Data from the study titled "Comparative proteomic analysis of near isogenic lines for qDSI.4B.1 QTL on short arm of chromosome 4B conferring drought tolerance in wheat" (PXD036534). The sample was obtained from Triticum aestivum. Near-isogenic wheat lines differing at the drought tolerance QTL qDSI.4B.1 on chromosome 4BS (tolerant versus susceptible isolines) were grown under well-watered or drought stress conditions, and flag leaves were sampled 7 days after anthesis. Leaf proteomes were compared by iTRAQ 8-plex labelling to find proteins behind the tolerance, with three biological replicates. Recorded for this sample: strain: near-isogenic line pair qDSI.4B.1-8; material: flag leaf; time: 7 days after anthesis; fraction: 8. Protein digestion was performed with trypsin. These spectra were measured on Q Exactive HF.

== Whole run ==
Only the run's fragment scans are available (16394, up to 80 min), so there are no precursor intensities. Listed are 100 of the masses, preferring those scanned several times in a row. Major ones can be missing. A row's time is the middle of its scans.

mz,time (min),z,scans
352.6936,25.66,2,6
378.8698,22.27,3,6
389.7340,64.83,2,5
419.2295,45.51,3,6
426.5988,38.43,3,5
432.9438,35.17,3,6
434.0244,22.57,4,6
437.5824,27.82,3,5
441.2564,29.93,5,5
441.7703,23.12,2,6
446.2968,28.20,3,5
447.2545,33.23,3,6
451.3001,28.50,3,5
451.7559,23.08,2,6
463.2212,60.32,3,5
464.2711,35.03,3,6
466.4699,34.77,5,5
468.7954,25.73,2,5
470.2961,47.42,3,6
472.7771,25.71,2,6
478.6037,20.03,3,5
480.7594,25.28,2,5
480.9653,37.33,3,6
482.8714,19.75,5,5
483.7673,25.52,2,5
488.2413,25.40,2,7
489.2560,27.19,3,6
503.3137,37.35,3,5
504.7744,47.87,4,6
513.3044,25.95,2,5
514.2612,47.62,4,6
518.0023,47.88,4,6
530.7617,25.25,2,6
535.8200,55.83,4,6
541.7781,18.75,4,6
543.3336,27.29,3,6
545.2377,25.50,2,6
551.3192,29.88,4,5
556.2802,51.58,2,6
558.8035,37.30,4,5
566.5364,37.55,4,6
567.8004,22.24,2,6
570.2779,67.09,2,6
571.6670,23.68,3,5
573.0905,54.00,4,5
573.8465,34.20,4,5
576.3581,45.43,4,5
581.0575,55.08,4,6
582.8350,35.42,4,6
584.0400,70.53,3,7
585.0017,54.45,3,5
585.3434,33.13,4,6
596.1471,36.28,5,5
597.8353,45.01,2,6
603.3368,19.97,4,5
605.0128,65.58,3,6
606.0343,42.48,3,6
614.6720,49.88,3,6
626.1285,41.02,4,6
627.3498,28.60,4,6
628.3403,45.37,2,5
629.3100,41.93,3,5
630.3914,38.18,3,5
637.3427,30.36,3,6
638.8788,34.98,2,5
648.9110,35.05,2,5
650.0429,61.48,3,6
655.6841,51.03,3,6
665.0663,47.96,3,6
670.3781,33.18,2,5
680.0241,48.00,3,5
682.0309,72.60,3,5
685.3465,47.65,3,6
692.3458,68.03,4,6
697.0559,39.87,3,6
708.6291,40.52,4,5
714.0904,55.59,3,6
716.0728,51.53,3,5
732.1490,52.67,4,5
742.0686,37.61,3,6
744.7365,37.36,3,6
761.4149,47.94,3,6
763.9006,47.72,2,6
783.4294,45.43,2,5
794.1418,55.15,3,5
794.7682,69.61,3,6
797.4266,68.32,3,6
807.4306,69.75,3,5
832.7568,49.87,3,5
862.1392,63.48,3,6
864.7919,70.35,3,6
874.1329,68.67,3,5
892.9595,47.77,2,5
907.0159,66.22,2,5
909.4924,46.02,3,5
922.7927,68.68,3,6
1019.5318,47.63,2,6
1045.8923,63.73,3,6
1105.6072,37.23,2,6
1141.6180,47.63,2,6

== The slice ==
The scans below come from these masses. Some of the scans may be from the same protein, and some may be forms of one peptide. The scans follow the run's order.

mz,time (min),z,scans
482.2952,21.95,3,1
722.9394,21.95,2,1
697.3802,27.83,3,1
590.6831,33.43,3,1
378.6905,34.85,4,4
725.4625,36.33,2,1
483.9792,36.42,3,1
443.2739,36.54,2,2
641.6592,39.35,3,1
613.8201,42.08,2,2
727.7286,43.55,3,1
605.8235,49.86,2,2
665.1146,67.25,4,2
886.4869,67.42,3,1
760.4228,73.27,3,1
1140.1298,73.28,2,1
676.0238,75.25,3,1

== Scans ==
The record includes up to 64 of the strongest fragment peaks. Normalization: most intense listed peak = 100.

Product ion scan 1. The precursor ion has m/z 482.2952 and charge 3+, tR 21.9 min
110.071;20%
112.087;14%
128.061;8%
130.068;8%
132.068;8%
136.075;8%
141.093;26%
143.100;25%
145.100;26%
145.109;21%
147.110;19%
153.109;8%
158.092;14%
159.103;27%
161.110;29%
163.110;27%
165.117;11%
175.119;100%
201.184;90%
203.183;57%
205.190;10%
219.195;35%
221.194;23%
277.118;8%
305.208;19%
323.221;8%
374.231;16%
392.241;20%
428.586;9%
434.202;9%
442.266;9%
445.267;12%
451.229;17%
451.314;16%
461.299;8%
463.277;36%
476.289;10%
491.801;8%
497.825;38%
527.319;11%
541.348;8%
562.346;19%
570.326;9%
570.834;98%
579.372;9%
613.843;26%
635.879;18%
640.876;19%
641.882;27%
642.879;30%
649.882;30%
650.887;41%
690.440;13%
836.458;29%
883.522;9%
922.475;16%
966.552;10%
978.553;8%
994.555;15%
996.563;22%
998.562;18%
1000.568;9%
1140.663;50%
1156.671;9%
Ions assigned:
ion	m/z
y1 +R	175.12
y3 +FE	451.23
y4 +K[iTRAQ8plex]	883.52
y4^2	442.27
y5^2 +V	491.80
y6^2 +A	527.32
b1 +[iTRAQ8plex]-S	392.24
b2 +A	463.28
b3 +V	562.35
b4^2 +K[iTRAQ8plex]	497.83
b6^2 +FE	635.88
y1-NH3	158.09
y3-NH3	434.20
b2-H2O	445.27
precursor-H2O^3	476.29
immonium R-NH3	112.09
intact tag	305.21
Sequences that fit:
1. [iTRAQ8plex]-SAVK[iTRAQ8plex]FER (very high)
Protein: CHL-CPN10 (CFC21_110274, A0A9R1MMJ4)

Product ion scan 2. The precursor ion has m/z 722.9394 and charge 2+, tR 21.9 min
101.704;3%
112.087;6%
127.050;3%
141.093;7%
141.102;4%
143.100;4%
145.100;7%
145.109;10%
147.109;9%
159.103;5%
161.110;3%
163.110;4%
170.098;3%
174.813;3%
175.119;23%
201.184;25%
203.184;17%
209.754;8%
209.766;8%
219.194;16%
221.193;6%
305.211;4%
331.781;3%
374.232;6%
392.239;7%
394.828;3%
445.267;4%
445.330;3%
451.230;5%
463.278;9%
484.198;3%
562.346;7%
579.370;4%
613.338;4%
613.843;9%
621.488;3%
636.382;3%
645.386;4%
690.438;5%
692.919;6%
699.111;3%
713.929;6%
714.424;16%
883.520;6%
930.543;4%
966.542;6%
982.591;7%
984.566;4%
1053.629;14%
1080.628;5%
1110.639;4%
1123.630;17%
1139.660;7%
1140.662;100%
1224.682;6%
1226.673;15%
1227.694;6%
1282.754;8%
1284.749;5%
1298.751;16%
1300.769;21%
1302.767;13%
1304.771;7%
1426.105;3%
Same neutral mass as scan 1, in a different charge state and at about the same time. The peaks in common include that scan's b1, b2, b3, y1, y3 and y4.
Ions assigned:
ion	m/z
y1 +R	175.12
y3 +FE	451.23
y4 +K[iTRAQ8plex]	883.52
y5 +V	982.59
y6 +A	1053.63
b1 +[iTRAQ8plex]-S	392.24
b2 +A	463.28
b3 +V	562.35
b2-H2O	445.27
precursor-H2O^2	713.93
precursor-NH3^2	714.42
immonium R-NH3	112.09
intact tag	305.21
Sequences that fit:
1. [iTRAQ8plex]-SAVK[iTRAQ8plex]FER (very high)
Protein: CHL-CPN10 (CFC21_110274, A0A9R1MMJ4)

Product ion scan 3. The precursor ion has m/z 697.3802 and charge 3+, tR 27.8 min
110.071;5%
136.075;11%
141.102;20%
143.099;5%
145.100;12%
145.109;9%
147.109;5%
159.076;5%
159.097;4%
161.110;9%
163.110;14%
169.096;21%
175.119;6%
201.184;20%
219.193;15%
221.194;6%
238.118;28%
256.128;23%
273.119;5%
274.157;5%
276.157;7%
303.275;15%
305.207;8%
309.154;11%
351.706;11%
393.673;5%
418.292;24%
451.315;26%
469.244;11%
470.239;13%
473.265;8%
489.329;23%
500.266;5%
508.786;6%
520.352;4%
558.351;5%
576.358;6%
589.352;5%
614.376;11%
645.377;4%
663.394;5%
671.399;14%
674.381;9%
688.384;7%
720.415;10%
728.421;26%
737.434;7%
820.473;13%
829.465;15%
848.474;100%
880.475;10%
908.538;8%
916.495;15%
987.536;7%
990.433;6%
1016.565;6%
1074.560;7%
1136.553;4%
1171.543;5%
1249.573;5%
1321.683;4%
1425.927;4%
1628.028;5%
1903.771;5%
Ions assigned:
ion	m/z
y1 +K[iTRAQ8plex]	451.32
y2 +Y	614.38
y3 +G	671.40
y4 +G	728.42
y5 +T	829.47
y6 +S	916.50
y7 +A	987.54
y8 +S	1074.56
b1 +[iTRAQ8plex]-I	418.29
b2 +A	489.33
b3 +S	576.36
b4 +S	663.39
b5 +G	720.42
b6 +Q	848.47
b8 +PA	1016.57
b3-H2O	558.35
b4-H2O	645.38
a6	820.47
PA-CO internal	141.10
AS internal	159.08
PA internal	169.10
PAS-H2O internal	238.12
PAS internal	256.13
SGQ internal	273.12
immonium Y	136.08
Sequences that fit:
1. [iTRAQ8plex]-IASSGQPASASTGGYK[iTRAQ8plex] (very high)
Protein: Nicalin (LOC123165022, A0A3B6TSS4)

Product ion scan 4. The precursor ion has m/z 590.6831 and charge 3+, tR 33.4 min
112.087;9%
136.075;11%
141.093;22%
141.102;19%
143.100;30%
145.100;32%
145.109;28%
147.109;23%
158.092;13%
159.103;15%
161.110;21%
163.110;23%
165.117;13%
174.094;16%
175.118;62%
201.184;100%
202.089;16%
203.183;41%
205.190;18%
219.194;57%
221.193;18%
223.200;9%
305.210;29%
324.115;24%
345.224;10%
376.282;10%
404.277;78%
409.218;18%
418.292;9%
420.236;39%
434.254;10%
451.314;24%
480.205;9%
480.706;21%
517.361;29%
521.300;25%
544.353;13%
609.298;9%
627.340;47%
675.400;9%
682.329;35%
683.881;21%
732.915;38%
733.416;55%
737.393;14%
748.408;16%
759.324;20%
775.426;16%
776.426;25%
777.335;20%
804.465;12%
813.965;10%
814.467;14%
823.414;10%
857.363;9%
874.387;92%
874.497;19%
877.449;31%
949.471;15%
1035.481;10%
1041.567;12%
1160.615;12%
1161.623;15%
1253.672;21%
Ions assigned:
ion	m/z
y1 +R	175.12
y3 +AY	409.22
y5 +AE	609.30
y6^2 +K[iTRAQ8plex]	521.30
y8 +PD	1253.67
y8^2	627.34
y9^2 +I	683.88
b1 +[iTRAQ8plex]-V	404.28
b2 +I	517.36
y1-NH3	158.09
a1	376.28
DK[iTRAQ8plex]AE internal	748.41
immonium R-NH3	112.09
immonium Y	136.08
intact tag	305.21
Sequences that fit:
1. [iTRAQ8plex]-VIPDK[iTRAQ8plex]AEAYR (very high)
Protein: Uncharacterized protein (CAMPLR22A2D_LOCUS4495, A0A7H4LMN1)

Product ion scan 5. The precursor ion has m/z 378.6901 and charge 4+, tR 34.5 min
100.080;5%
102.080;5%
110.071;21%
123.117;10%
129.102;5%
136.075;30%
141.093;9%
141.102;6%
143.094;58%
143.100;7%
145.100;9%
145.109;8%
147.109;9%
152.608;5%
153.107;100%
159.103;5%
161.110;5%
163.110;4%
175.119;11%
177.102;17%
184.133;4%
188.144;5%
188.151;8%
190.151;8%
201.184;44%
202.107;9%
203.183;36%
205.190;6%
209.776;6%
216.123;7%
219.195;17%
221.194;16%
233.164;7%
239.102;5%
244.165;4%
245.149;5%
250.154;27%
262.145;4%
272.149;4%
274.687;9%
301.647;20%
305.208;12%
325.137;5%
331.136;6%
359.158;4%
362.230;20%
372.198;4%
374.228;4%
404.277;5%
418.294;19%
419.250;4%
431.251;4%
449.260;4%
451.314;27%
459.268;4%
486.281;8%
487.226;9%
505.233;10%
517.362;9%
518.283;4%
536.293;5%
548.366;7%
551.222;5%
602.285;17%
Ions assigned: no ion series assigned
Sequences that fit: no peptide assigned

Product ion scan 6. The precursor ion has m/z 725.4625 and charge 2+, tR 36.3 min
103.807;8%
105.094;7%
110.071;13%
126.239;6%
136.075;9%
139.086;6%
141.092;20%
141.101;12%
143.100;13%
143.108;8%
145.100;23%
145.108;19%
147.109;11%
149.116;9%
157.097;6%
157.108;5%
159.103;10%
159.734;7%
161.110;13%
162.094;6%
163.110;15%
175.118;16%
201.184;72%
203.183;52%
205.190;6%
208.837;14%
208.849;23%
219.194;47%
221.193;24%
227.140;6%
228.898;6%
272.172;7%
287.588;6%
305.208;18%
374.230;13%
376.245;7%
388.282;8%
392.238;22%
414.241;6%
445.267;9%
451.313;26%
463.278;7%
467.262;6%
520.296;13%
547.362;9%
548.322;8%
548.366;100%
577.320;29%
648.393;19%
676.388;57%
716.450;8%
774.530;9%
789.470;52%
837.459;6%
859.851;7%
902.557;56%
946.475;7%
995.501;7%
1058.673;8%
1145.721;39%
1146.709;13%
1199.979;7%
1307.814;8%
Ions assigned:
ion	m/z
y1 +K[iTRAQ8plex]	451.31
y2 +P	548.37
y4 +LL	774.53
y8	1058.67
b1 +[iTRAQ8plex]-S	392.24
b2 +A	463.28
b3 +G	520.30
b4 +G	577.32
b5 +V	676.39
b6 +L	789.47
b7 +L	902.56
b2-H2O	445.27
a5	648.39
precursor-H2O^2	716.45
intact tag	305.21
Sequences that fit:
1. [iTRAQ8plex]-SAGGVLLPK[iTRAQ8plex] (very high)
Protein: CHL-CPN10 (CFC21_110274, A0A9R1MMJ4)

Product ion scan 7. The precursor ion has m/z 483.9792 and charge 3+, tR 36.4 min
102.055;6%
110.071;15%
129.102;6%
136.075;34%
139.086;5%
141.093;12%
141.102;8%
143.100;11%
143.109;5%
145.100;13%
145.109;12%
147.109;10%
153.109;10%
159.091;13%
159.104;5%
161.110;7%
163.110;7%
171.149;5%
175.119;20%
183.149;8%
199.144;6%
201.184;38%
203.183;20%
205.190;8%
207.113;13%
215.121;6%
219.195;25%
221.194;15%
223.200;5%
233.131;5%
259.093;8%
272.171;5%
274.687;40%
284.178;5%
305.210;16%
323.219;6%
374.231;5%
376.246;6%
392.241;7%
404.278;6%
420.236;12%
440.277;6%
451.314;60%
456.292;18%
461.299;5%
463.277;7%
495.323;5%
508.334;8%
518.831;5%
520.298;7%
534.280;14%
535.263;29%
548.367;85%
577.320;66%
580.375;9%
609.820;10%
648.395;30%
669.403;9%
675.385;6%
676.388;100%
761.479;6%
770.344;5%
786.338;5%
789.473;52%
Same neutral mass as scan 6, at another charge and at about the same time. Shared peaks include scan 6's b1, b2, b3, b4, b5, b6, y1 and y2.
Ions assigned:
ion	m/z
y1 +K[iTRAQ8plex]	451.31
y2 +P	548.37
y2^2	274.69
b1 +[iTRAQ8plex]-S	392.24
b2 +A	463.28
b3 +G	520.30
b4 +G	577.32
b5 +V	676.39
b6 +L	789.47
a5	648.40
a6	761.48
intact tag	305.21
Sequences that fit:
1. [iTRAQ8plex]-SAGGVLLPK[iTRAQ8plex] (very high)
Protein: CHL-CPN10 (CFC21_110274, A0A9R1MMJ4)

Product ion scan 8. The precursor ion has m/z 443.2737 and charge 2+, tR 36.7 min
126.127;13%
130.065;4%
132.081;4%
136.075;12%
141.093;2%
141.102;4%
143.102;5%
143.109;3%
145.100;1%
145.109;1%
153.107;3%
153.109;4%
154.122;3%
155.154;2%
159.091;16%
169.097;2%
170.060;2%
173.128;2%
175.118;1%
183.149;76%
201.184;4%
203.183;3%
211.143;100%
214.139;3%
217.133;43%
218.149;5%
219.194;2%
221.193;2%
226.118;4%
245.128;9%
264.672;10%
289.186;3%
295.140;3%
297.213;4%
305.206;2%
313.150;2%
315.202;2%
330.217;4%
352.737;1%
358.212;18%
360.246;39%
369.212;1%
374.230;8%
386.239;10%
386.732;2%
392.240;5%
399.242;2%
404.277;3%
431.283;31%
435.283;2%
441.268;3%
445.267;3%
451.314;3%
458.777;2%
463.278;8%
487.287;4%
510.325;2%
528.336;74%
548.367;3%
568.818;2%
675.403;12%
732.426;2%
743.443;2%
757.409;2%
Ions assigned: no ion series assigned
Sequences that fit: unidentified

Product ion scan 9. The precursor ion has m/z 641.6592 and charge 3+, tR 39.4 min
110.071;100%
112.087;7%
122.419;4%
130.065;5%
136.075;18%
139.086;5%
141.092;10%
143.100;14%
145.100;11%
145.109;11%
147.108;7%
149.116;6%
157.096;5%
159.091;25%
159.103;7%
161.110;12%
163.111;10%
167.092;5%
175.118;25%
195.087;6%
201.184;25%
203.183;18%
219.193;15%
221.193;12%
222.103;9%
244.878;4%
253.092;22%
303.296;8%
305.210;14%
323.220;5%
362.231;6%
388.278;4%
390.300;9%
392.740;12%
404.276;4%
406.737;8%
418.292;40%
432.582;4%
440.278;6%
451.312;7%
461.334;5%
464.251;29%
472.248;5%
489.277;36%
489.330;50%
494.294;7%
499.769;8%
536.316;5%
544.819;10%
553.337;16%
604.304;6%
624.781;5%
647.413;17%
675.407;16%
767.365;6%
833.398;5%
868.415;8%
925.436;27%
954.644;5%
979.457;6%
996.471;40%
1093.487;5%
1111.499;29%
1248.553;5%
Ions assigned:
ion	m/z
y1 +R	175.12
y4 +VNT	489.28
y5 +D	604.30
y6 +Y	767.37
y7 +T	868.42
y8 +G	925.44
y9 +A	996.47
y10 +D	1111.50
y11 +H	1248.55
y11^2	624.78
b1 +[iTRAQ8plex]-L	418.29
b2 +A	489.33
b3 +W	675.41
b4^2 +H	406.74
b5^2 +D	464.25
b6^2 +A	499.77
y4-NH3	472.25
y10-H2O	1093.49
a1	390.30
a2	461.33
a3	647.41
HD internal	253.09
immonium H	110.07
immonium R-NH3	112.09
immonium Y	136.08
immonium W	159.09
intact tag	305.21
Sequences that fit:
1. [iTRAQ8plex]-LAWHDAGTYDVNTR (very high)
Protein: L-ascorbate peroxidase (CFC21_109151, A0A9R1MKJ9)

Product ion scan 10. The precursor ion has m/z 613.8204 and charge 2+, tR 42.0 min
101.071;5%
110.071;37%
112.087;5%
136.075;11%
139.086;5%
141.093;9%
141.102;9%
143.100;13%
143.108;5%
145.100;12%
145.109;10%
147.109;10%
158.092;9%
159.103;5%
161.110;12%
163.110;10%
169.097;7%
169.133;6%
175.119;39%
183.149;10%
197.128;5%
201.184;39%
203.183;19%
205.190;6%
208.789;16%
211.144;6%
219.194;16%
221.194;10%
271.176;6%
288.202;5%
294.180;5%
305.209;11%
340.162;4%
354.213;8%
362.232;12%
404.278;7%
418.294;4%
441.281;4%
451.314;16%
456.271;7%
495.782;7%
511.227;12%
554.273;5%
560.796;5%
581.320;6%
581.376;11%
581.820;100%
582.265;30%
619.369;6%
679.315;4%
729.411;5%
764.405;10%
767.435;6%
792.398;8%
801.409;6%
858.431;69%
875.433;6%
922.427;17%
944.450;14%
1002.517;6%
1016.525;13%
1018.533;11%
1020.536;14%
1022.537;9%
Ions assigned:
ion	m/z
y1 +R	175.12
y2 +L	288.20
b1 +[iTRAQ8plex]-G	362.23
b2 +C[Methylthio]	511.23
b3 +A	582.27
b4 +P	679.32
b5 +I	792.40
y1-NH3	158.09
y2-NH3	271.18
y5-CH4SO	581.38
y7-CH4SO	801.41
b6-CH4SO	875.43
a3	554.27
a5	764.41
precursor-CH4SO^2	581.82
immonium R-NH3	112.09
intact tag	305.21
Sequences that fit:
1. [iTRAQ8plex]-GC[Methylthio]APIM[Oxidation]LR (very high)
Protein: L-ascorbate peroxidase (CFC21_109151, A0A9R1MKJ9)

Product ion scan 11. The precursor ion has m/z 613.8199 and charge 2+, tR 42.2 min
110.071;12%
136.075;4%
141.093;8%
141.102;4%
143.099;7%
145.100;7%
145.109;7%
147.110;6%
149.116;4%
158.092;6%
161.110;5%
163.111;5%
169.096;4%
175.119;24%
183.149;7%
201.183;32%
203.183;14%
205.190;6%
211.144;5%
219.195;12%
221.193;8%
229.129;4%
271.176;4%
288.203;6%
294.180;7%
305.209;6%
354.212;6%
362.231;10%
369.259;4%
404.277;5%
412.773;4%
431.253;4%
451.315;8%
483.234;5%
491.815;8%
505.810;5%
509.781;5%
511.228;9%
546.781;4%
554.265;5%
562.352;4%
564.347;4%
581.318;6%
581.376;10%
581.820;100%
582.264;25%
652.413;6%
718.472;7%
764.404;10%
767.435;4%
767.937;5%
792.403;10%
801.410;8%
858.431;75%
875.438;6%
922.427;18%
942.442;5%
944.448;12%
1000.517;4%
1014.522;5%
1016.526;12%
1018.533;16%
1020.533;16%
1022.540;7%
The same precursor as scan 10 and at about the same time. Recurring here: scan 10's b1, b2, b3, b5, y1 and y2.
Ions assigned:
ion	m/z
y1 +R	175.12
y2 +L	288.20
b1 +[iTRAQ8plex]-G	362.23
b2 +C[Methylthio]	511.23
b3 +A	582.26
b5 +PI	792.40
y1-NH3	158.09
y2-NH3	271.18
y5-CH4SO	581.38
y6-CH4SO	652.41
y7-CH4SO	801.41
b6-CH4SO	875.44
a2	483.23
a3	554.27
a5	764.40
precursor-CH4SO^2	581.82
intact tag	305.21
Sequences that fit:
1. [iTRAQ8plex]-GC[Methylthio]APIM[Oxidation]LR (very high)
Protein: L-ascorbate peroxidase (CFC21_109151, A0A9R1MKJ9)

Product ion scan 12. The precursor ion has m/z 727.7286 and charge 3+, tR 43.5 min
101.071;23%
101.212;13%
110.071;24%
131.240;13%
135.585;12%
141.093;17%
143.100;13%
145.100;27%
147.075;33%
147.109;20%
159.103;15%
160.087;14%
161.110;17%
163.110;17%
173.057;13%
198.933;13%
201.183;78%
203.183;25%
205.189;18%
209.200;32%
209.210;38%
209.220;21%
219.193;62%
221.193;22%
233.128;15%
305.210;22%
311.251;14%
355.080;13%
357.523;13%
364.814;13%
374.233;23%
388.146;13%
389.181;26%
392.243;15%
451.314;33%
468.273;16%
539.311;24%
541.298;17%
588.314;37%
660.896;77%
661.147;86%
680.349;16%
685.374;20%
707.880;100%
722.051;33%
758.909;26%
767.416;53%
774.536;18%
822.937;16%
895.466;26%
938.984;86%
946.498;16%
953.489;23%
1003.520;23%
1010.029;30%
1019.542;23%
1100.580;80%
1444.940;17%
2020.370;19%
Ions assigned:
ion	m/z
y1 +Q	147.08
y8	946.50
y9 +G	1003.52
y10 +P	1100.58
y13^2 +ASR	707.88
y16^2 +FID	895.47
b1 +[iTRAQ8plex]-S	392.24
b2 +F	539.31
b4 +ID	767.42
b7^2 +ASR	541.30
b12-NH3^2	758.91
precursor-NH3^3	722.05
PYQ internal	389.18
immonium Q	101.07
intact tag	305.21
Sequences that fit:
1. [iTRAQ8plex]-SFIDASRPGAARPYQLQ (high)
Protein: UBX domain-containing protein (LOC123189462, A0A3B6B0J6)

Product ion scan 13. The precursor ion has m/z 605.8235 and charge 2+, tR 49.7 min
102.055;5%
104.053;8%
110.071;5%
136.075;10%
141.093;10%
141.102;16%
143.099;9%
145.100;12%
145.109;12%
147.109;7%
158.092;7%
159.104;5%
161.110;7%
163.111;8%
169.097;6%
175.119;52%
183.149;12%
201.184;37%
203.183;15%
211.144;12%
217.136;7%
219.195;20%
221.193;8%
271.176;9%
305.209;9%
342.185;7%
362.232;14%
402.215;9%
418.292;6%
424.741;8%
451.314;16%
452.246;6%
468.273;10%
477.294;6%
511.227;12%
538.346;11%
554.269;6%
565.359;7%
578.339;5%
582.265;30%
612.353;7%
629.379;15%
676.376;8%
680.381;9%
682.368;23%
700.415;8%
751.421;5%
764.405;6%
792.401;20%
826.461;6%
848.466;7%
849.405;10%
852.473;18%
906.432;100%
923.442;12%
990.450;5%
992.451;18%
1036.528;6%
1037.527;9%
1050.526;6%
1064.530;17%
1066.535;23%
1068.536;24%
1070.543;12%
Compared with scan 11, the neutral mass is about 15.99 Da lighter. Shared peaks include scan 11's b1, b2, b3, b5 and y1.
Ions assigned:
ion	m/z
y1 +R	175.12
y5	629.38
y6 +A	700.42
y7 +C[Methylthio]	849.41
b1 +[iTRAQ8plex]-G	362.23
b2 +C[Methylthio]	511.23
b3 +A	582.27
b5 +PI	792.40
b6 +M	923.44
b7 +L	1036.53
y1-NH3	158.09
y2-NH3	271.18
y3-NH3	402.22
y5-NH3	612.35
a3	554.27
a5	764.41
PIM internal	342.19
immonium M	104.05
intact tag	305.21
Sequences that fit:
1. [iTRAQ8plex]-GC[Methylthio]APIMLR (very high)
Protein: L-ascorbate peroxidase (CFC21_109151, A0A9R1MKJ9)

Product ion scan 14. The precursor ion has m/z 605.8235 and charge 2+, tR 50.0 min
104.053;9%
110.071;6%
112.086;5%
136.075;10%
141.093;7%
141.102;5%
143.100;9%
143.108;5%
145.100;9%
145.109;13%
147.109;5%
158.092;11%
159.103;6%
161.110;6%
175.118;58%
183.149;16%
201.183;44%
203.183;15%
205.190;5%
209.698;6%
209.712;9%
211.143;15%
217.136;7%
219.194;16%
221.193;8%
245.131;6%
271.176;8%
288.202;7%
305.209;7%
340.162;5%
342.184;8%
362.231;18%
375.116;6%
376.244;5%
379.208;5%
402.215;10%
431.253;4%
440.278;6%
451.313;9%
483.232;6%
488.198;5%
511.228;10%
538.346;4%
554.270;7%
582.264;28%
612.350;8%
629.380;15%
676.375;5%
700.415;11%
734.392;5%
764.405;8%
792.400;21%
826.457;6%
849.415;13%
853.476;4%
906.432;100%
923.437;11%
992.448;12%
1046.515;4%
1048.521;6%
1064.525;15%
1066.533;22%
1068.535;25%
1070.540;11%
Same precursor as scan 13 and at about the same time. Recurring here: scan 13's b2, b3, b5, b6, y1, y5, y6 and y7.
Ions assigned:
ion	m/z
y1 +R	175.12
y2 +L	288.20
y5 +PIM	629.38
y6 +A	700.42
y7 +C[Methylthio]	849.42
b1 +[iTRAQ8plex]-G	362.23
b2 +C[Methylthio]	511.23
b3 +A	582.26
b5 +PI	792.40
b6 +M	923.44
y1-NH3	158.09
y2-NH3	271.18
y3-NH3	402.22
y5-NH3	612.35
a2	483.23
a3	554.27
a5	764.41
PIM internal	342.18
immonium M	104.05
immonium R-NH3	112.09
intact tag	305.21
Sequences that fit:
1. [iTRAQ8plex]-GC[Methylthio]APIMLR (very high)
Protein: L-ascorbate peroxidase (CFC21_109151, A0A9R1MKJ9)

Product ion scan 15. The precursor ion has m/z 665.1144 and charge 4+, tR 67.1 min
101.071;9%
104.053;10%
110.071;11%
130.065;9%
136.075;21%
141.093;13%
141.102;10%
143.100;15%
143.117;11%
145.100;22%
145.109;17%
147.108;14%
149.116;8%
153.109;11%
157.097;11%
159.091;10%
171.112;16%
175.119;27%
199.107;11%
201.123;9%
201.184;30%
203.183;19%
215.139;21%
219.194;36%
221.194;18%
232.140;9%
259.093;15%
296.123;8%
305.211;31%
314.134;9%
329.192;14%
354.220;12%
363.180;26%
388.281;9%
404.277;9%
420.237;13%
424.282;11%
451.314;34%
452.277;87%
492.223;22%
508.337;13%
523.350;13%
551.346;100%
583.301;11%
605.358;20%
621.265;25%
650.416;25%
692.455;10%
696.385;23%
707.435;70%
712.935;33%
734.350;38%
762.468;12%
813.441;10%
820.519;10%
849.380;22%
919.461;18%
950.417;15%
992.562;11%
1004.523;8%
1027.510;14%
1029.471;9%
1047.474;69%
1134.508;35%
Ions assigned:
ion	m/z
y1 +R	175.12
y3 +GM	363.18
y4 +E	492.22
y5 +E	621.27
y6 +I	734.35
y7 +D	849.38
y8 +T	950.42
y9 +P	1047.47
y10 +S	1134.51
y14^2	919.46
y16^2 +GL	1004.52
b1 +[iTRAQ8plex]-F	452.28
b2 +V	551.35
b3 +V	650.42
b4 +G	707.44
b5 +L	820.52
b7 +GD	992.56
b8^2 +K[iTRAQ8plex]	712.94
b9^2 +V	762.47
y9-H2O	1029.47
a1	424.28
a2	523.35
GL-CO internal	143.12
VG internal	157.10
GL internal	171.11
PT internal	199.11
EE internal	259.09
PTD-H2O internal	296.12
PTD internal	314.13
GDK[iTRAQ8plex] internal	605.36
immonium M	104.05
intact tag	305.21
Sequences that fit:
1. [iTRAQ8plex]-FVVGLGDK[iTRAQ8plex]VSPTDIEEGMR (very high)
Protein: AAA+ ATPase domain-containing protein (CFC21_089633, A0A9R1MW18)

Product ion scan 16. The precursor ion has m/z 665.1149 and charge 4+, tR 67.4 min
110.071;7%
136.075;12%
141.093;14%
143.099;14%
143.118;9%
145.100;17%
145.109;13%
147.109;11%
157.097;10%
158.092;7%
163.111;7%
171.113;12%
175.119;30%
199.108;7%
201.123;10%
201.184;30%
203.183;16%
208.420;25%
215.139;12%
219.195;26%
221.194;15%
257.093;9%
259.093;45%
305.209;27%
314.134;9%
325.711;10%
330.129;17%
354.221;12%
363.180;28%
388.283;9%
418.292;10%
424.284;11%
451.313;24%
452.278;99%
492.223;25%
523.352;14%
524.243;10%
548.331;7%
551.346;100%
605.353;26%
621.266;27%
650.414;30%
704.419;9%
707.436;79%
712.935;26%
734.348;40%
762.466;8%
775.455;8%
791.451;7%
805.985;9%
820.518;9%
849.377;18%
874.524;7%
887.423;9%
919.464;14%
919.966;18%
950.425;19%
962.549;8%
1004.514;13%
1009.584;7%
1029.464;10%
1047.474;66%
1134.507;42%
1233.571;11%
Same precursor as scan 15 and at about the same time. Recurring here: that scan's y5, y6, y7, y8, y9, y10, y14^2 and y16^2.
Ions assigned:
ion	m/z
y1 +R	175.12
y3 +GM	363.18
y4 +E	492.22
y5 +E	621.27
y6 +I	734.35
y7 +D	849.38
y8 +T	950.43
y9 +P	1047.47
y9^2	524.24
y10 +S	1134.51
y11 +V	1233.57
y14^2 +GDK[iTRAQ8plex]	919.46
y16^2 +GL	1004.51
b1 +[iTRAQ8plex]-F	452.28
b2 +V	551.35
b3 +V	650.41
b4 +G	707.44
b5 +L	820.52
b8^2 +GDK[iTRAQ8plex]	712.94
b9^2 +V	762.47
b10^2 +S	805.99
b13^2 +PTD	962.55
y1-NH3	158.09
y9-H2O	1029.46
b8-NH3^2	704.42
a1	424.28
a2	523.35
GL-CO internal	143.12
VG internal	157.10
GL internal	171.11
PT internal	199.11
EE internal	259.09
PTD internal	314.13
DK[iTRAQ8plex] internal	548.33
GDK[iTRAQ8plex] internal	605.35
intact tag	305.21
y14^2 M+1	919.97
Sequences that fit:
1. [iTRAQ8plex]-FVVGLGDK[iTRAQ8plex]VSPTDIEEGMR (very high)
Protein: AAA+ ATPase domain-containing protein (CFC21_089633, A0A9R1MW18)

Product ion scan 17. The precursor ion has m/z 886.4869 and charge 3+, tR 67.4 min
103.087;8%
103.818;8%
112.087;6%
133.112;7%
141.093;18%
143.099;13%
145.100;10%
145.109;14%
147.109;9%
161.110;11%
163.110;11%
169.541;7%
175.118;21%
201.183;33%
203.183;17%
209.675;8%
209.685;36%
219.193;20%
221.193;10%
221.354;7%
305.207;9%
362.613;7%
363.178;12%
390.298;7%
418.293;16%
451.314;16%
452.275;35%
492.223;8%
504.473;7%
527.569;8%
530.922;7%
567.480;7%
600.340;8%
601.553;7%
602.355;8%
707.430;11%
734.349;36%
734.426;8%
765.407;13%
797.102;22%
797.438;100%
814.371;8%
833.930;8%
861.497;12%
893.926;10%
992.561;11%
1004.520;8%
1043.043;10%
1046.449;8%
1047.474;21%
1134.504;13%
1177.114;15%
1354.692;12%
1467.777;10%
Same neutral mass as scan 16, at another charge and at about the same time. Recurring here: scan 16's b4, y1, y3, y4, y6, y9, y10 and y16^2.
Ions assigned:
ion	m/z
y1 +R	175.12
y3 +GM	363.18
y4 +E	492.22
y6 +IE	734.35
y9 +PTD	1047.47
y10 +S	1134.50
y16^2	1004.52
b1 +[iTRAQ8plex]-F	452.28
b4 +VVG	707.43
b7 +LGD	992.56
immonium R-NH3	112.09
Sequences that fit:
1. [iTRAQ8plex]-FVVGLGDK[iTRAQ8plex]VSPTDIEEGMR (very high)
Protein: AAA+ ATPase domain-containing protein (CFC21_089633, A0A9R1MW18)

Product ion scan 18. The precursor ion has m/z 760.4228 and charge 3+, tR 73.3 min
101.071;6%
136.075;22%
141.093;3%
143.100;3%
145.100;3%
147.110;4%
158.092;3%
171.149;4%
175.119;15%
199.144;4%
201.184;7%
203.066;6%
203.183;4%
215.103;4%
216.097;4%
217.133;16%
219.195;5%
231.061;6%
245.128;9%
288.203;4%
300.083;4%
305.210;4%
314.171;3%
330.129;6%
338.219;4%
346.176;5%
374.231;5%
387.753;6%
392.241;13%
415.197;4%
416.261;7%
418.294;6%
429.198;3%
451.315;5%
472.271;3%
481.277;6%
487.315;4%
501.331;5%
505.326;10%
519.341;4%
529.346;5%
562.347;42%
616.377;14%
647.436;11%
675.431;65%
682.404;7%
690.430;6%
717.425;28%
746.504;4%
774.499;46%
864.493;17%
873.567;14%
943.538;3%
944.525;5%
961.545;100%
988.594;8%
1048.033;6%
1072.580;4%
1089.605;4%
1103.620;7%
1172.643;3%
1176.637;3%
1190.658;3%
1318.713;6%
Ions assigned:
ion	m/z
y1 +R	175.12
y2 +L	288.20
y3 +Q	416.26
y4 +I	529.35
y5 +S	616.38
y6 +T	717.43
y7 +F	864.49
y8 +P	961.55
y8^2	481.28
y9 +Q	1089.61
y10 +S	1176.64
b1 +[iTRAQ8plex]-S	392.24
b2 +I	505.33
b3 +G	562.35
b4 +I	675.43
b5 +V	774.50
b6 +V	873.57
b7 +D	988.59
b8 +D	1103.62
b9 +S	1190.66
b10 +Q	1318.71
y1-NH3	158.09
y8-H2O	943.54
y8-H2O^2	472.27
y9-NH3	1072.58
b2-H2O	487.32
b9-H2O	1172.64
a4	647.44
a5	746.50
VV-CO internal	171.15
VV internal	199.14
DS internal	203.07
VD internal	215.10
SQ internal	216.10
PF-CO internal	217.13
DD internal	231.06
PF internal	245.13
VVD internal	314.17
VDD internal	330.13
PFT internal	346.18
VVDD internal	429.20
immonium Q	101.07
intact tag	305.21
Sequences that fit:
1. [iTRAQ8plex]-SIGIVVDDSQPFTSIQLR (very high)
Protein: UBX domain-containing protein (LOC123189462, A0A3B6B0J6)

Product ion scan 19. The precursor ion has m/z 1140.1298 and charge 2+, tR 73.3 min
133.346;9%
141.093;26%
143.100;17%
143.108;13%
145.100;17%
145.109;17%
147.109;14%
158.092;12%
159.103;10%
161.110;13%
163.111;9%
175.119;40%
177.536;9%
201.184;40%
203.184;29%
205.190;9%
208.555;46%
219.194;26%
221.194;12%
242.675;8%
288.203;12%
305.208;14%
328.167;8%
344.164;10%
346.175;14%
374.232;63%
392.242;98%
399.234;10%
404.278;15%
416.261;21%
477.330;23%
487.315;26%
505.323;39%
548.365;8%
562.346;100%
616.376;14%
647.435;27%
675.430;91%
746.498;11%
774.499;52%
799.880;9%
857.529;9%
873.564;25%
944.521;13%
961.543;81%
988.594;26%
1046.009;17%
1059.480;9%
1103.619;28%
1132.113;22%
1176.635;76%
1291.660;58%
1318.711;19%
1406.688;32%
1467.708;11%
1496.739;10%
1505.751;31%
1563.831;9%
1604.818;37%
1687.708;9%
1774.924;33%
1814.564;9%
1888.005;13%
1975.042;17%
Same neutral mass as scan 18, at another charge and at about the same time. Recurring here: scan 18's b8, b10, y1, y2, y3, y5, y8 and y10.
Ions assigned:
ion	m/z
y1 +R	175.12
y2 +L	288.20
y3 +Q	416.26
y5 +SI	616.38
y8 +PFT	961.54
y10 +SQ	1176.64
y11 +D	1291.66
y12 +D	1406.69
y13 +V	1505.75
y14 +V	1604.82
y16 +GI	1774.92
y17 +I	1888.01
y17^2	944.52
b1 +[iTRAQ8plex]-S	392.24
b2 +I	505.32
b3 +G	562.35
b4 +I	675.43
b5 +V	774.50
b6 +V	873.56
b7 +D	988.59
b8 +D	1103.62
b10 +SQ	1318.71
y1-NH3	158.09
y3-NH3	399.23
b2-H2O	487.32
b16-NH3	1975.04
a2	477.33
a4	647.44
PFT-H2O internal	328.17
PFT internal	346.18
Sequences that fit:
1. [iTRAQ8plex]-SIGIVVDDSQPFTSIQLR (very high)
Protein: UBX domain-containing protein (LOC123189462, A0A3B6B0J6)

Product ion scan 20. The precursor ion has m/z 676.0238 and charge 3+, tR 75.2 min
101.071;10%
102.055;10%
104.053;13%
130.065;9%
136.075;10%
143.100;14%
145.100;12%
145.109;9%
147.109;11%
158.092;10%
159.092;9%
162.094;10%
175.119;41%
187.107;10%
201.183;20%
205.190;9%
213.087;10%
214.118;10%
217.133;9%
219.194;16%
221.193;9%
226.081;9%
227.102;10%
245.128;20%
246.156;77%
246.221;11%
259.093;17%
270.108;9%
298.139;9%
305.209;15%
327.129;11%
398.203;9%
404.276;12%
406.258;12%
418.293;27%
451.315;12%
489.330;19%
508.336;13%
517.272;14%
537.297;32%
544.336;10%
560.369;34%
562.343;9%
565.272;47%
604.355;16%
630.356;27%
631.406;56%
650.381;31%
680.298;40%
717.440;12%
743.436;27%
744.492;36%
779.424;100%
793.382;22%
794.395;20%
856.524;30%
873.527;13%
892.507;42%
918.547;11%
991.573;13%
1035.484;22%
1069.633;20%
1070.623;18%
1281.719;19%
Ions assigned:
ion	m/z
y1 +R	175.12
y2 +A	246.16
y5 +GFD	565.27
y6 +D	680.30
y7 +L	793.38
y9 +NQ	1035.48
b1 +[iTRAQ8plex]-T	406.26
b2 +M	537.30
b3 +L	650.38
b4 +E	779.42
b5 +I	892.51
b6 +V	991.57
y1-NH3	158.09
immonium Q	101.07
immonium E	102.06
immonium M	104.05
intact tag	305.21
Sequences that fit:
1. [iTRAQ8plex]-TMLEIVNQLDGFDAR (very high)
Protein: AAA+ ATPase domain-containing protein (CFC21_089633, A0A9R1MW18)
Looks chimeric with: [iTRAQ8plex]-LAAALPDGGVLLLENVR (3+), giving b2 489.33, y4 517.27, b3 560.37, y5 630.36, b4 631.41, y6 743.44, b5 744.49, y7 856.52, y10 1069.63, y12 1281.72

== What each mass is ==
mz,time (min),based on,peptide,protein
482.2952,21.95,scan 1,[iTRAQ8plex]-SAVK[iTRAQ8plex]FER,CHL-CPN10 (A0A9R1MMJ4)
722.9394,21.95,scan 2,[iTRAQ8plex]-SAVK[iTRAQ8plex]FER,CHL-CPN10 (A0A9R1MMJ4)
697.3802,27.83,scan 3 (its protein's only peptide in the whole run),[iTRAQ8plex]-IASSGQPASASTGGYK[iTRAQ8plex],Nicalin (A0A3B6TSS4) (rests on one peptide)
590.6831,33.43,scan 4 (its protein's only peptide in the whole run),[iTRAQ8plex]-VIPDK[iTRAQ8plex]AEAYR,Uncharacterized protein (A0A7H4LMN1) (rests on one peptide)
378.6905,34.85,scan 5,not assigned,-
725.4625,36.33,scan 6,[iTRAQ8plex]-SAGGVLLPK[iTRAQ8plex],CHL-CPN10 (A0A9R1MMJ4)
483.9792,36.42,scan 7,[iTRAQ8plex]-SAGGVLLPK[iTRAQ8plex],CHL-CPN10 (A0A9R1MMJ4)
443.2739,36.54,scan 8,not assigned,-
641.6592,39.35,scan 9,[iTRAQ8plex]-LAWHDAGTYDVNTR,L-ascorbate peroxidase (A0A9R1MKJ9)
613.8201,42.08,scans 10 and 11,[iTRAQ8plex]-GC[Methylthio]APIM[Oxidation]LR,L-ascorbate peroxidase (A0A9R1MKJ9)
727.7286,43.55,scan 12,[iTRAQ8plex]-SFIDASRPGAARPYQLQ,UBX domain-containing protein (A0A3B6B0J6)
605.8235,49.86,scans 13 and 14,[iTRAQ8plex]-GC[Methylthio]APIMLR,L-ascorbate peroxidase (A0A9R1MKJ9)
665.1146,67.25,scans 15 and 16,[iTRAQ8plex]-FVVGLGDK[iTRAQ8plex]VSPTDIEEGMR,AAA+ ATPase domain-containing protein (A0A9R1MW18)
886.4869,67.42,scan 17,[iTRAQ8plex]-FVVGLGDK[iTRAQ8plex]VSPTDIEEGMR,AAA+ ATPase domain-containing protein (A0A9R1MW18)
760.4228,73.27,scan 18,[iTRAQ8plex]-SIGIVVDDSQPFTSIQLR,UBX domain-containing protein (A0A3B6B0J6)
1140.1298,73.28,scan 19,[iTRAQ8plex]-SIGIVVDDSQPFTSIQLR,UBX domain-containing protein (A0A3B6B0J6)
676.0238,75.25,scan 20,[iTRAQ8plex]-TMLEIVNQLDGFDAR,AAA+ ATPase domain-containing protein (A0A9R1MW18)

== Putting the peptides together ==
- Scans 1, 2, 6 and 7: 2 peptides of CHL-CPN10 (CFC21_110274, A0A9R1MMJ4). These scans cover residues 72-87 of its 140 residues.
- Scans 9, 10, 11, 13 and 14: 2 peptides of L-ascorbate peroxidase (CFC21_109151, A0A9R1MKJ9). These scans cover residues 29-50 of its 291 residues.
- Scans 12, 18 and 19: 2 peptides of UBX domain-containing protein (LOC123189462, A0A3B6B0J6). These scans cover residues 237-254 and 276-292 of its 321 residues.
- Scans 15, 16, 17 and 20: 2 peptides of AAA+ ATPase domain-containing protein (CFC21_089633, A0A9R1MW18). These scans cover residues 114-132 and 291-305 of its 426 residues.